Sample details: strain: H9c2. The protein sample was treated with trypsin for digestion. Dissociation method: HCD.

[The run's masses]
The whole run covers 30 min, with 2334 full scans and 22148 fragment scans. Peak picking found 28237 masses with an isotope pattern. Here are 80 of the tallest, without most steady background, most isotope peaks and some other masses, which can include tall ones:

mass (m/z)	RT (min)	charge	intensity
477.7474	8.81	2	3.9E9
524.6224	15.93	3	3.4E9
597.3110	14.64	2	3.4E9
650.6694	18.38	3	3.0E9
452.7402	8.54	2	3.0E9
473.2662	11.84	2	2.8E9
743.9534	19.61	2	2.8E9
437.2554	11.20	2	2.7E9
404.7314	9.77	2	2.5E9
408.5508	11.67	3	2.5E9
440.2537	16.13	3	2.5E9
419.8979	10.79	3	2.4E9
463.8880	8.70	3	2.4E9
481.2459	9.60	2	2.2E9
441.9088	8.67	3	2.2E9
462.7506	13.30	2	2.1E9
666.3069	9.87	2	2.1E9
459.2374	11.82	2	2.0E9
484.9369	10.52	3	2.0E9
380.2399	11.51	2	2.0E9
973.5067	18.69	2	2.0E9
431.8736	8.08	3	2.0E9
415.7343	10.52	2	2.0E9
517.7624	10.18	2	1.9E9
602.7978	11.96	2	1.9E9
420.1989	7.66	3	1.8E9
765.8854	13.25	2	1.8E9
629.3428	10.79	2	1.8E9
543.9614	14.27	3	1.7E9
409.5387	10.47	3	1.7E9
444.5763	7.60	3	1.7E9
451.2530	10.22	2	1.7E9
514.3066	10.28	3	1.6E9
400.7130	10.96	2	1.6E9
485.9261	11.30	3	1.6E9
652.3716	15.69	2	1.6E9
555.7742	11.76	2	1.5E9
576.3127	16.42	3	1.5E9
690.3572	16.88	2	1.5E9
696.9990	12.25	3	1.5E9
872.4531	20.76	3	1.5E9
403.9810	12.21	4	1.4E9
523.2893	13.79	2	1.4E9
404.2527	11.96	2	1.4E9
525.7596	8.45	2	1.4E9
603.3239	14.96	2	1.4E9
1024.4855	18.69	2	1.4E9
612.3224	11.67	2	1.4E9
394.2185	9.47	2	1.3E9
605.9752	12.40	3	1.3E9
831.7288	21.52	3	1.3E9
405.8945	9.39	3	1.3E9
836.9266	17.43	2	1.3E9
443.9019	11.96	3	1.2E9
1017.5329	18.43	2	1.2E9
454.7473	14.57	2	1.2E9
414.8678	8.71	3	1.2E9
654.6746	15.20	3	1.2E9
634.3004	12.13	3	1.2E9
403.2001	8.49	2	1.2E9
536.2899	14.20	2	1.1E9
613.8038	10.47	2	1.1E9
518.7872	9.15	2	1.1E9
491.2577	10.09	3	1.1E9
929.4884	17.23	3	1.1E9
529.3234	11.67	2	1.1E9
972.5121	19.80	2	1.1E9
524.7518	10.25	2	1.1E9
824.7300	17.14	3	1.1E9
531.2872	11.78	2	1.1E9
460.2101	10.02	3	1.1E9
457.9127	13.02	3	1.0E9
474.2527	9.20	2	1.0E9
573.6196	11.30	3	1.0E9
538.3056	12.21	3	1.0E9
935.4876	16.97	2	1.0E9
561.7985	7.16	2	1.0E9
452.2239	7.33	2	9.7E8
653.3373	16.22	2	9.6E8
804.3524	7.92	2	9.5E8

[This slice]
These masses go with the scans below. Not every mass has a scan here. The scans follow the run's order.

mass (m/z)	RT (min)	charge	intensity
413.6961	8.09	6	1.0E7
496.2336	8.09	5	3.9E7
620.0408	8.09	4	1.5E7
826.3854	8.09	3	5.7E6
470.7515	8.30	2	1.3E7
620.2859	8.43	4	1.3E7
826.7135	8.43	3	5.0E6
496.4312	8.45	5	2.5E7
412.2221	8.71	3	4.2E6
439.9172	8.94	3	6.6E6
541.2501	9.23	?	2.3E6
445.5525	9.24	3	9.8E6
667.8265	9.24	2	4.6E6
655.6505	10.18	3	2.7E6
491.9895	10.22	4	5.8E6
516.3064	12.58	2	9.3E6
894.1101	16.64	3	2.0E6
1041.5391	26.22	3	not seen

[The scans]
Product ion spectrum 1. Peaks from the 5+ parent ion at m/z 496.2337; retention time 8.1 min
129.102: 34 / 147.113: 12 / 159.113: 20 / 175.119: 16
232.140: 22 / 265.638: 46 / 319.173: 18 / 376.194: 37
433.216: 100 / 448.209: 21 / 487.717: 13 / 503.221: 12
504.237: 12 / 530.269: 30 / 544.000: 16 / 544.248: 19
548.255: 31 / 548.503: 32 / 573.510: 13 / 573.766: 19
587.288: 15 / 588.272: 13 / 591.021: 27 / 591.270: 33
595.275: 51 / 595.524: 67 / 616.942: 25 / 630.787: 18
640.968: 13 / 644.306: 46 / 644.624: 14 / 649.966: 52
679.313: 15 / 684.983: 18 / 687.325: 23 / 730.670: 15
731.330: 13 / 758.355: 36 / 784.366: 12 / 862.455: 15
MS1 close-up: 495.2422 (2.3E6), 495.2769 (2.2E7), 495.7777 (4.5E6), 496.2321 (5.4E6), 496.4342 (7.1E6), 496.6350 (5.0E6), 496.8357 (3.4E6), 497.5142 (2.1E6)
Hits:
#1 VSTHDQELGHLNNHHNGGPGGSGR (confident, 99%)
Assignments: 159.113: a2 | 175.119: y1 | 232.140: y2 | 265.638: y6++ | 319.173: y3 | 376.194: y4 | 433.216: y5 | 448.209: y10++ | 504.237: y15+++ | 530.269: y6 | 544.248: b10-NH3++ | 573.766: y12++ | 587.288: y7 | 630.787: y13++ | 644.306: y8 | 649.966: b18+++ | 684.983: y20+++ | 687.325: y14++ | 730.670: y21+++ | 758.355: y9 | 784.366: y16++

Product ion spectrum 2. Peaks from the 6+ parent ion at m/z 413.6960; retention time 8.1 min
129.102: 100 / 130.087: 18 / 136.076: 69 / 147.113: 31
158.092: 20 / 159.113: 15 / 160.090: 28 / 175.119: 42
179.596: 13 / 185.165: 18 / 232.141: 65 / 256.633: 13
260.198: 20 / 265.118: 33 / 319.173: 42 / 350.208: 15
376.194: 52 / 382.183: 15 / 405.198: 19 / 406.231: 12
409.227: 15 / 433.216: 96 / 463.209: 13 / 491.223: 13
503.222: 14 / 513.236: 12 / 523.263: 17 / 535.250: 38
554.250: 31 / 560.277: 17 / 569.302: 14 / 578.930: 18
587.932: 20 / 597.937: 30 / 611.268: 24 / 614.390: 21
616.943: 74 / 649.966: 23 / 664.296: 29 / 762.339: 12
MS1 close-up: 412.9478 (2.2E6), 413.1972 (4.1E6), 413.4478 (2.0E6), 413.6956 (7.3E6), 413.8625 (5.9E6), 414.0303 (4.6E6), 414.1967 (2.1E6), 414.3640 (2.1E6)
The same neutral mass as scan 1, at another charge and at about the same time. The peaks in common include that scan's b18+++, y1, y2, y3, y4 and y5.
Hits:
#1 VSTHDQELGHLNNHHNGGPGGSGR (probable, 90%)
Assignments: 158.092: y1-NH3 | 159.113: a2 | 160.090: y3++ | 175.119: y1 | 179.596: y4-H2O++ | 232.141: y2 | 256.633: y6-H2O++ | 319.173: y3 | 376.194: y4 | 433.216: y5 | 649.966: b18+++

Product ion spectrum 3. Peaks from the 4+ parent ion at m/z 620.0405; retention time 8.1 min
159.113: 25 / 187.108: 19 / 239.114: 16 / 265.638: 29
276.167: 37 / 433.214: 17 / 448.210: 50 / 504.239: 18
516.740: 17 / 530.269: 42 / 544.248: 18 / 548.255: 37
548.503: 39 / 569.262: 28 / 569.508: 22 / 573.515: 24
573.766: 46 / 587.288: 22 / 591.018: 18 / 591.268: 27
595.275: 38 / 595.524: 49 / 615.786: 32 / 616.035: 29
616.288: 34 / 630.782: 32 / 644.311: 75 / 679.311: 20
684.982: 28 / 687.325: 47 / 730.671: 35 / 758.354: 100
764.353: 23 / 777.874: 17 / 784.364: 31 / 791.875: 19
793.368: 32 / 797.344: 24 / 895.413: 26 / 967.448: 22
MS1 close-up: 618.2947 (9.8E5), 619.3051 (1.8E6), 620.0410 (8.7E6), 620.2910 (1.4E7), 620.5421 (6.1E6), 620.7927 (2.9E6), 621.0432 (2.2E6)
Same neutral mass as scan 1, at another charge and at about the same time. Shared peaks include that scan's y10++, y12++, y13++, y14++, y15+++, y16++, y20+++ and y21+++.
Hits:
#1 VSTHDQELGHLNNHHNGGPGGSGR (confident, 99%)
Assignments: 159.113: a2 | 187.108: b2 | 239.114: int TH | 265.638: y6++ | 433.214: y5 | 448.210: y10++ | 504.239: y15+++ | 516.740: y11++ | 530.269: y6 | 544.248: b10-NH3++ | 548.255: y21++++ | 548.503: y21++++ isotope | 573.515: y22++++ | 573.766: y12++ | 587.288: y7 | 595.275: y23++++ | 595.524: y23++++ isotope | 615.786: precursor-NH3++++ | 616.035: precursor-NH3++++ isotope | 616.288: precursor-NH3++++ 2nd isotope | 630.782: y13++ | 644.311: y8 | 684.982: y20+++ | 687.325: y14++ | 730.671: y21+++ | 758.354: y9 | 764.353: y22+++ | 784.364: y16++ | 791.875: b14++ | 793.368: y23+++ | 797.344: b7 | 895.413: y10 | 967.448: b9

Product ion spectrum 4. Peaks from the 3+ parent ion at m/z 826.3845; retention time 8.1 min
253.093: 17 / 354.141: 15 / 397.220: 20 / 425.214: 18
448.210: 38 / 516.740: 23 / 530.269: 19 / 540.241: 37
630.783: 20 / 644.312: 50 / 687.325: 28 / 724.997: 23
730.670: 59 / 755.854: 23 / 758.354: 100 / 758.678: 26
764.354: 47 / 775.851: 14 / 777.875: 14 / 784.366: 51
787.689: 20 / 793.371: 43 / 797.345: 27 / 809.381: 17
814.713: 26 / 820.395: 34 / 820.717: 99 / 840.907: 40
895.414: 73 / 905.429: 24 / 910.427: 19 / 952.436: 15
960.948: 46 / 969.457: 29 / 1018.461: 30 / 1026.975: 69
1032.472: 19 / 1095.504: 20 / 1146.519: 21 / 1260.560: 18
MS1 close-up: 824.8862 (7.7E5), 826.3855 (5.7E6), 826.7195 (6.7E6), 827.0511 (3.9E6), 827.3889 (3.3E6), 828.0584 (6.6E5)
Same neutral mass as scan 1, at another charge and at about the same time. Recurring here: scan 1's y6, y8, y9, y10++, y13++, y14++, y16++ and y21+++.
Hits:
#1 VSTHDQELGHLNNHHNGGPGGSGR (confident, 99%)
Assignments: 253.093: int HD | 354.141: int THD | 397.220: a4 | 425.214: b4 | 448.210: y10++ | 516.740: y11++ | 530.269: y6 | 540.241: b5 | 630.783: y13++ | 644.312: y8 | 687.325: y14++ | 730.670: y21+++ | 755.854: y15++ | 758.354: y9 | 764.354: y22+++ | 775.851: y16-NH3++ | 784.366: y16++ | 797.345: b7 | 820.717: precursor-NH3+++ | 840.907: y17++ | 895.414: y10 | 905.429: y18++ | 910.427: b8 | 960.948: y19-NH3++ | 969.457: y19++ | 1018.461: y20-NH3++ | 1026.975: y20++ | 1032.472: y11 | 1095.504: y21++ | 1146.519: y12 | 1260.560: y13

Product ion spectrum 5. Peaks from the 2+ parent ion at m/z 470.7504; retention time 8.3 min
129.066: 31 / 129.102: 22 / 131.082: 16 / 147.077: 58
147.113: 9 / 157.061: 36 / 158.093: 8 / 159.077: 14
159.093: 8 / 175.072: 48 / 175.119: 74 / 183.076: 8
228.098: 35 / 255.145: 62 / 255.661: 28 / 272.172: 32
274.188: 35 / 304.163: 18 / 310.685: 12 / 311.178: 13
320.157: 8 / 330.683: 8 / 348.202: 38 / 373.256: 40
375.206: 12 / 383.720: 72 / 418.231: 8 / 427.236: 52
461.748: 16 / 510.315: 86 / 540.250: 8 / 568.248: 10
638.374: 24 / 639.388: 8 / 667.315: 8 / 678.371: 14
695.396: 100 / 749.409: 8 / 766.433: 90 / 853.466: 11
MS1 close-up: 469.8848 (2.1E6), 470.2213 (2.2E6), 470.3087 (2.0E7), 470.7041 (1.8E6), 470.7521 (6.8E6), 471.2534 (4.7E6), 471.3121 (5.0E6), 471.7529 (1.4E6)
Hits:
#1 SSAGQHVVR (confident, 99%)
Assignments: 129.066: int AG | 131.082: int SA-CO | 147.077: a2 | 157.061: b2-H2O | 158.093: y1-NH3 | 159.077: int SA | 175.072: b2 | 175.119: y1 | 228.098: b3-H2O | 255.661: y4++ | 274.188: y2 | 311.178: y5-NH3++ | 348.202: y6++ | 373.256: y3 | 375.206: y7-NH3++ | 383.720: y7++ | 418.231: y8-H2O++ | 427.236: y8++ | 461.748: precursor-H2O++ | 510.315: y4 | 540.250: a6 | 568.248: b6 | 638.374: y5 | 667.315: b7 | 678.371: y6-NH3 | 695.396: y6 | 749.409: y7-NH3 | 766.433: y7 | 853.466: y8

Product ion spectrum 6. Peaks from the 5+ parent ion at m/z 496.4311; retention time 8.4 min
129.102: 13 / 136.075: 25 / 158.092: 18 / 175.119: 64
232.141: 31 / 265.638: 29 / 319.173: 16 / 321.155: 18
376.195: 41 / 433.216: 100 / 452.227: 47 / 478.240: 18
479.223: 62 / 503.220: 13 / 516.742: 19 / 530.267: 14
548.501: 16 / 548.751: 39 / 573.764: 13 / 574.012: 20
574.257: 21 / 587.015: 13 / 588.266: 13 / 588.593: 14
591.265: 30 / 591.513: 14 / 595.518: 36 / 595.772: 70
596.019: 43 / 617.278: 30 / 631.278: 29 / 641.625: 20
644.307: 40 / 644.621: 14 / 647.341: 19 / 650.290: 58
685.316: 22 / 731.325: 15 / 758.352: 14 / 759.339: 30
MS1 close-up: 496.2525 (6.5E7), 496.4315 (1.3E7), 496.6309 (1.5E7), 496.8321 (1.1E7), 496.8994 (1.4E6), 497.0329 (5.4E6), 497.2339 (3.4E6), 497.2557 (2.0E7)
Hits:
#1 VSTHDQELGHLNNHHN(deam)GGPGGSGR (possible, 45%)
#2 VSTHDQELGHLN(deam)NHHNGGPGGSGR (unlikely, 20%)
#3 VSTHDQELGHLNN(deam)HHNGGPGGSGR (unlikely, 15%)
#4 something else (unlikely, 20%)
Assignments, taking the likeliest candidate: 158.092: y1-NH3 | 175.119: y1 | 232.141: y2 | 265.638: y6++ | 319.173: y3 | 376.195: y4 | 433.216: y5 | 530.267: y6 | 574.257: y12++ | 631.278: y13++ | 644.307: y8 | 650.290: b18+++ | 685.316: y20+++ | 759.339: y9

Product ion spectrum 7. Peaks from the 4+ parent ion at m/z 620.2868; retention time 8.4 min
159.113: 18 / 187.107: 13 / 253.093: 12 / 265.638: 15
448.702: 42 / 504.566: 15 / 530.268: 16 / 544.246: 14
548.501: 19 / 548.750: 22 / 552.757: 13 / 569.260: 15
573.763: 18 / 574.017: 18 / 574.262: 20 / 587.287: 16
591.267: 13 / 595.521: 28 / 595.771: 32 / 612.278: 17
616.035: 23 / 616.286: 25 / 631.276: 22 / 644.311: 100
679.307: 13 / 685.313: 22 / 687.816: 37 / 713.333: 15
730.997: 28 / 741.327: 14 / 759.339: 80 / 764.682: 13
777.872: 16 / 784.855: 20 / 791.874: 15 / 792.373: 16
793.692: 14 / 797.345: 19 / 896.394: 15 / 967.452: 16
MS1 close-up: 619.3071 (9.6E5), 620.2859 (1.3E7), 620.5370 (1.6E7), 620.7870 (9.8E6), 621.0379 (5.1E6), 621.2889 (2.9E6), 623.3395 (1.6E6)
Relative to scan 3, the neutral mass is about 0.99 Da heavier. Recurring here: scan 3's b2, b7, b9, b14++, y6, y6++, y7 and y8. Shifted by that mass, divided by the ion's charge: scan 3's y9 to 759.339, y10 to 896.394, y10++ to 448.702, y13++ to 631.276, y14++ to 687.816.
Hits:
#1 VSTHDQELGHLNNHHN(deam)GGPGGSGR (confident, 99%)
Assignments: 159.113: a2 | 187.107: b2 | 253.093: int HD | 265.638: y6++ | 448.702: y10++ | 504.566: y15+++ | 530.268: y6 | 544.246: b10-NH3++ | 548.501: y21++++ | 548.750: y21++++ isotope | 552.757: b10++ | 573.763: y22++++ | 574.017: y22++++ isotope | 587.287: y7 | 595.521: y23++++ | 595.771: y23++++ isotope | 612.278: b16+++ | 616.035: precursor-NH3++++ | 616.286: precursor-NH3++++ isotope | 631.276: y13++ | 644.311: y8 | 679.307: y14-NH3++ | 685.313: y20+++ | 687.816: y14++ | 730.997: y21+++ | 741.327: y9-H2O | 759.339: y9 | 764.682: y22+++ | 784.855: y16++ | 791.874: b14++ | 792.373: b14++ isotope | 793.692: y23+++ | 797.345: b7 | 896.394: y10 | 967.452: b9

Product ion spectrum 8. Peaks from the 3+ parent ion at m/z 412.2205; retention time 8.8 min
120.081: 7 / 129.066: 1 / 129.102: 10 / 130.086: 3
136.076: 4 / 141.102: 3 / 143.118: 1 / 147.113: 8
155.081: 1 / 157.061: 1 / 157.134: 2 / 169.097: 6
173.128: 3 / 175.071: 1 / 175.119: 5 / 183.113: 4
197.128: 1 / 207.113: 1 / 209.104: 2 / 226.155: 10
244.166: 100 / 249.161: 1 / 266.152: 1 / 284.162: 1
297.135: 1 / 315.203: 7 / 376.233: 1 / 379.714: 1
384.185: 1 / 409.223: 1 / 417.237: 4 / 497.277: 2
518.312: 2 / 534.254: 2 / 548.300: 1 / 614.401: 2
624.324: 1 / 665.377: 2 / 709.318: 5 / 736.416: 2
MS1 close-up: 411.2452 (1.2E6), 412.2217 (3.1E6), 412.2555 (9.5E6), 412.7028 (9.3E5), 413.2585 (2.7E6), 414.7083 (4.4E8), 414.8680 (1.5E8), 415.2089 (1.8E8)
Hits:
#1 QVSSPAFTNKR (probable, 90%)
Assignments: 120.081: F immonium | 175.119: y1 | 384.185: b4-H2O | 417.237: y7++ | 518.312: y4 | 665.377: y5 | 736.416: y6

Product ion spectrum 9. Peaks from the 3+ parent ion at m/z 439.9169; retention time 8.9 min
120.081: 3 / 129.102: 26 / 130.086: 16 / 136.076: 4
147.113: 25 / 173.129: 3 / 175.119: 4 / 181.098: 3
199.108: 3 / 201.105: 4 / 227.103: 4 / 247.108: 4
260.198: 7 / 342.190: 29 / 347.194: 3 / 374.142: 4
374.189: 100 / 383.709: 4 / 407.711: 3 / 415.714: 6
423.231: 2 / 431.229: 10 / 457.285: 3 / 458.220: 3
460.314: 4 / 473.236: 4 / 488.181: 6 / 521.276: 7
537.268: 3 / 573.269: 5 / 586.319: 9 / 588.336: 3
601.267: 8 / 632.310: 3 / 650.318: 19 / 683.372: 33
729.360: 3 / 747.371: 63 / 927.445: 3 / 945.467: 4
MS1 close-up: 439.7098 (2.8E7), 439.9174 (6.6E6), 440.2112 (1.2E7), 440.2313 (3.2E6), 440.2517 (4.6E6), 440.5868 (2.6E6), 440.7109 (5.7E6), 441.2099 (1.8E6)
Hits:
#1 SKREQ(deam)EVSILK (likely, 70%)
#2 something else (unlikely, 30%)
Assignments: 129.102: y1-H2O | 130.086: y1-NH3 | 147.113: y1 | 199.108: b2-NH3 | 260.198: y2 | 460.314: y4 | 473.236: b8++ | 586.319: b10++ | 945.467: b8

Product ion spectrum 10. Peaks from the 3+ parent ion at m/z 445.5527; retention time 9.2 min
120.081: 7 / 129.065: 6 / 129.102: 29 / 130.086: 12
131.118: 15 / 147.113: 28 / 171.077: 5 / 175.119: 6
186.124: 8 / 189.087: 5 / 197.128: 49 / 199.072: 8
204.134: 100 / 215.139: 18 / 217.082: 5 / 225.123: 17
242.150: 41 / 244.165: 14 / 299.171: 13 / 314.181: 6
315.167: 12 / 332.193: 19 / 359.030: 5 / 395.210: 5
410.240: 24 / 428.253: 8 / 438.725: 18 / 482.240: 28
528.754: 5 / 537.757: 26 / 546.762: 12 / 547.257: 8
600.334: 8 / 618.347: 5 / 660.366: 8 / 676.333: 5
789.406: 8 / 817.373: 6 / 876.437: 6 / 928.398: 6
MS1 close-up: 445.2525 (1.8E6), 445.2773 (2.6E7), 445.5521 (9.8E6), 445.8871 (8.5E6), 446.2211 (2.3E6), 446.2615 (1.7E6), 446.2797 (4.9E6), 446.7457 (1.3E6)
Hits:
#1 ELESSEDRLEK (confident, 99%)
Assignments: 129.102: y1-H2O | 130.086: y1-NH3 | 147.113: y1 | 215.139: a2 | 225.123: b2-H2O | 395.210: y6++ | 438.725: y7++ | 482.240: y8++ | 537.757: y9-H2O++ | 546.762: y9++ | 660.366: y5 | 789.406: y6 | 876.437: y7 | 928.398: b8-H2O

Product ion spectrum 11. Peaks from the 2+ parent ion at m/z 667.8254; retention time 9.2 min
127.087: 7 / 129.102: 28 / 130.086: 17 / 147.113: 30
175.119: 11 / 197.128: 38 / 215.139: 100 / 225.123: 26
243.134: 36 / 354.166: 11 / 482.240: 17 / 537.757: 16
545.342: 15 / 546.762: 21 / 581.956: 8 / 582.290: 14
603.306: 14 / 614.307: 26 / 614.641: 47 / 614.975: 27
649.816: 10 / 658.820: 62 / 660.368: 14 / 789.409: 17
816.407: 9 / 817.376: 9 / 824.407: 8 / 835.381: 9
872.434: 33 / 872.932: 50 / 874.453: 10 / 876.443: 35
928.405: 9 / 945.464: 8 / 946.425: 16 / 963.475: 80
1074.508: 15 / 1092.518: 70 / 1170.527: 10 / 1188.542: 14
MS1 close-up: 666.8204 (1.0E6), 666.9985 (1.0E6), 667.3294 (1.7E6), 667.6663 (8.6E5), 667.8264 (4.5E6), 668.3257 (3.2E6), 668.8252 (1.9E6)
Same neutral mass as scan 10, at another charge and at about the same time. Shared peaks include that scan's y1, y5, y6, y7, y8++ and y9++.
Hits:
#1 ELESSEDRLEK (confident, 99%)
Assignments: 129.102: y1-H2O | 130.086: y1-NH3 | 147.113: y1 | 215.139: a2 | 225.123: b2-H2O | 243.134: b2 | 354.166: b3-H2O | 482.240: y8++ | 537.757: y9-H2O++ | 545.342: y4 | 546.762: y9++ | 603.306: y10++ | 658.820: precursor-H2O++ | 660.368: y5 | 789.409: y6 | 876.443: y7 | 928.405: b8-H2O | 945.464: y8-H2O | 963.475: y8 | 1074.508: y9-H2O | 1092.518: y9 | 1170.527: b10-H2O | 1188.542: b10

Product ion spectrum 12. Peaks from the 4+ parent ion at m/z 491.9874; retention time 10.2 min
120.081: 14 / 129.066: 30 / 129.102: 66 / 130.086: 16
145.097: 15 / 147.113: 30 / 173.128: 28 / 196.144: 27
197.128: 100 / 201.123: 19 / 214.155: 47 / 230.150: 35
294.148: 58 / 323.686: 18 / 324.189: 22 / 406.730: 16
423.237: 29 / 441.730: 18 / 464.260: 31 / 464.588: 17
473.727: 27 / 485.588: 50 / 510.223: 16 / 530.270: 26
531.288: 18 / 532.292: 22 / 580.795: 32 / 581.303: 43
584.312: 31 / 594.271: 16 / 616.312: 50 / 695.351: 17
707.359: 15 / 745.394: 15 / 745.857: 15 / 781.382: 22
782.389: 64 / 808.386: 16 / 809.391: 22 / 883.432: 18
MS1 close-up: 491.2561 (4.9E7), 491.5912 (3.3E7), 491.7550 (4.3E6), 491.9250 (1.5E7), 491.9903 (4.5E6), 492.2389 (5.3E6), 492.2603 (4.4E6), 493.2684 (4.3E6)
Hits:
#1 AAGM(ox)KPDSSHFILGSSSEK (probable, 90%)
Assignments: 120.081: F immonium | 129.102: y1-H2O | 130.086: y1-NH3 | 147.113: y1 | 594.271: y6 | 707.359: y7 | 745.857: y14++ | 883.432: y16++

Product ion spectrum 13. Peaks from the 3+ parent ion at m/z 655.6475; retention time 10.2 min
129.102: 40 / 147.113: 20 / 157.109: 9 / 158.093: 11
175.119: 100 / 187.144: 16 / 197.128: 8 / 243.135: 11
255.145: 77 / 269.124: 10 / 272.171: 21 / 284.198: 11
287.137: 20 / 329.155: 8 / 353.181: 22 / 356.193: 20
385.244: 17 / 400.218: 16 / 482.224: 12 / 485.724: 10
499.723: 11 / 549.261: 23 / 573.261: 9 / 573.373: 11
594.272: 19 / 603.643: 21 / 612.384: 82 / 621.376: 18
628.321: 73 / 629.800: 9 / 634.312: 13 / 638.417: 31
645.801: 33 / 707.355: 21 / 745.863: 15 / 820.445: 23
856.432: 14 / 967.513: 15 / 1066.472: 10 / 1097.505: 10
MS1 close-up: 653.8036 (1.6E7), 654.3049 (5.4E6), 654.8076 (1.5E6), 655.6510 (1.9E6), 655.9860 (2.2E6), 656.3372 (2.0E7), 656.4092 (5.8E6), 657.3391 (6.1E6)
Same neutral mass as scan 12, at another charge and at about the same time. The peaks in common include that scan's y1, y6, y7 and y14++.
Hits:
#1 AAGM(ox)KPDSSHFILGSSSEK (probable, 90%)
Assignments: 129.102: y1-H2O | 147.113: y1 | 499.723: b10++ | 573.261: b11++ | 594.272: y6 | 629.800: b12++ | 707.355: y7 | 745.863: y14++ | 820.445: y8 | 967.513: y9

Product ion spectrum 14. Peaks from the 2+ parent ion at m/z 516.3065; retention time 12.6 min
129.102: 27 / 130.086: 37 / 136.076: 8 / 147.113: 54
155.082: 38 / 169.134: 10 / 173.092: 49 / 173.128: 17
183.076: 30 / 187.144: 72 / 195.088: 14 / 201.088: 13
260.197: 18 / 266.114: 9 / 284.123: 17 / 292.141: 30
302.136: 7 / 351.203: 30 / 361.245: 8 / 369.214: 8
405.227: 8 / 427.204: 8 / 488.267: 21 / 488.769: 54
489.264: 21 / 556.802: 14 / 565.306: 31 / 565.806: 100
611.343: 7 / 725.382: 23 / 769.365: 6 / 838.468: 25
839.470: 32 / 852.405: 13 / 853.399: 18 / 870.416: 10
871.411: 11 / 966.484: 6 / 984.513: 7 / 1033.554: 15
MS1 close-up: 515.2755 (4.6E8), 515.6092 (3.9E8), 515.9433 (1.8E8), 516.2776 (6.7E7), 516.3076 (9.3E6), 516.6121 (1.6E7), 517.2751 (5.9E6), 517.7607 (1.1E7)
Hits: none found
Part of the spectrum fits: EATIPGHLNSYTIK (3+, m/z 515.28): 147.113: y1 | 201.088: b2 | 260.197: y2 | 302.136: b3 | 361.245: y3 | 611.343: y5 | 725.382: y6 | 838.468: y7

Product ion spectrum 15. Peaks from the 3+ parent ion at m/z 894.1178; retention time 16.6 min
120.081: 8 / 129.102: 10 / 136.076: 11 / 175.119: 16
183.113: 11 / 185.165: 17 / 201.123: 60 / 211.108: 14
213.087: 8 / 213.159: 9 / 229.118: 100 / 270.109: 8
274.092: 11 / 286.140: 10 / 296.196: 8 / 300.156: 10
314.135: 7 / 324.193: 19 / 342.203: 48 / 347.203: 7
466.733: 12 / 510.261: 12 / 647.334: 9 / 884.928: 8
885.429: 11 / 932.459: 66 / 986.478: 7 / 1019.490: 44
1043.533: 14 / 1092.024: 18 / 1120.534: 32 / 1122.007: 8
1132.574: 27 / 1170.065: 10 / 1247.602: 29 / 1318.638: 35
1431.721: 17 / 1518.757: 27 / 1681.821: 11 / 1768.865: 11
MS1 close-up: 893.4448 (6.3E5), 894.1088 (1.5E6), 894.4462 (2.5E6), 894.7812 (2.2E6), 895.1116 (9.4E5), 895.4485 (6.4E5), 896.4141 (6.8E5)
Hits:
#1 EVIVGPDTTSYSLADLSPSTHYTAR (probable, 90%)
Assignments: 136.076: Y immonium | 175.119: y1 | 185.165: int VI-CO | 201.123: a2 | 211.108: b2-H2O | 213.087: int PD | 213.159: int VI | 229.118: b2 | 270.109: int GPD | 286.140: int PST | 300.156: int LAD | 314.135: int PDT | 324.193: b3-H2O | 342.203: b3 | 347.203: y3 | 466.733: y8++ | 884.928: y16++ | 885.429: y16++ isotope | 932.459: y8 | 1019.490: y9 | 1092.024: y20++ | 1120.534: y21++ | 1132.574: y10 | 1170.065: y22++ | 1247.602: y11 | 1318.638: y12 | 1431.721: y13 | 1518.757: y14 | 1681.821: y15 | 1768.865: y16

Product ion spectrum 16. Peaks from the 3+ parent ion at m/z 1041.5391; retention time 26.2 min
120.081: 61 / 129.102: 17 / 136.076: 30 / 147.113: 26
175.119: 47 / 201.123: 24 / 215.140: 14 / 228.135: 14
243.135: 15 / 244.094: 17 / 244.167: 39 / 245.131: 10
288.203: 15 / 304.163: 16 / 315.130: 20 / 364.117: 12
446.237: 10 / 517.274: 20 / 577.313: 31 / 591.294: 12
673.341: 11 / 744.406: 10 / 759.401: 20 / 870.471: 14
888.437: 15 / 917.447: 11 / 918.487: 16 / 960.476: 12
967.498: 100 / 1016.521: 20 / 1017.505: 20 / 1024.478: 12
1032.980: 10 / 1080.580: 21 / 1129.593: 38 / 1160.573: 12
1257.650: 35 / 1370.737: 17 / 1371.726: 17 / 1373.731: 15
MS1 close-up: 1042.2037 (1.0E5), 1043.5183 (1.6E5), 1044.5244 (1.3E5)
Hits: unknown

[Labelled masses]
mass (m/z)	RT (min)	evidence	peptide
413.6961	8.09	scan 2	VSTHDQELGHLNNHHNGGPGGSGR
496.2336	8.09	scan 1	VSTHDQELGHLNNHHNGGPGGSGR
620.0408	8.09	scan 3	VSTHDQELGHLNNHHNGGPGGSGR
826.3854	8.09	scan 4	VSTHDQELGHLNNHHNGGPGGSGR
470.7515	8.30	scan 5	SSAGQHVVR
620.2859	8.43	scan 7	VSTHDQELGHLNNHHN(deam)GGPGGSGR
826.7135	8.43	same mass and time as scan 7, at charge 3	VSTHDQELGHLNNHHN(deam)GGPGGSGR
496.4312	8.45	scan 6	VSTHDQELGHLNNHHN(deam)GGPGGSGR (site uncertain)
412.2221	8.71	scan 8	QVSSPAFTNKR
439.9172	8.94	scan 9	SKREQ(deam)EVSILK (uncertain)
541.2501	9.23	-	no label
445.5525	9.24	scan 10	ELESSEDRLEK
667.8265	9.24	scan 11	ELESSEDRLEK
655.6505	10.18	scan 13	AAGM(ox)KPDSSHFILGSSSEK
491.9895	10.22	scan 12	AAGM(ox)KPDSSHFILGSSSEK
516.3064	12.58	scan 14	no label
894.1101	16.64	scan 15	EVIVGPDTTSYSLADLSPSTHYTAR
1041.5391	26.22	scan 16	no label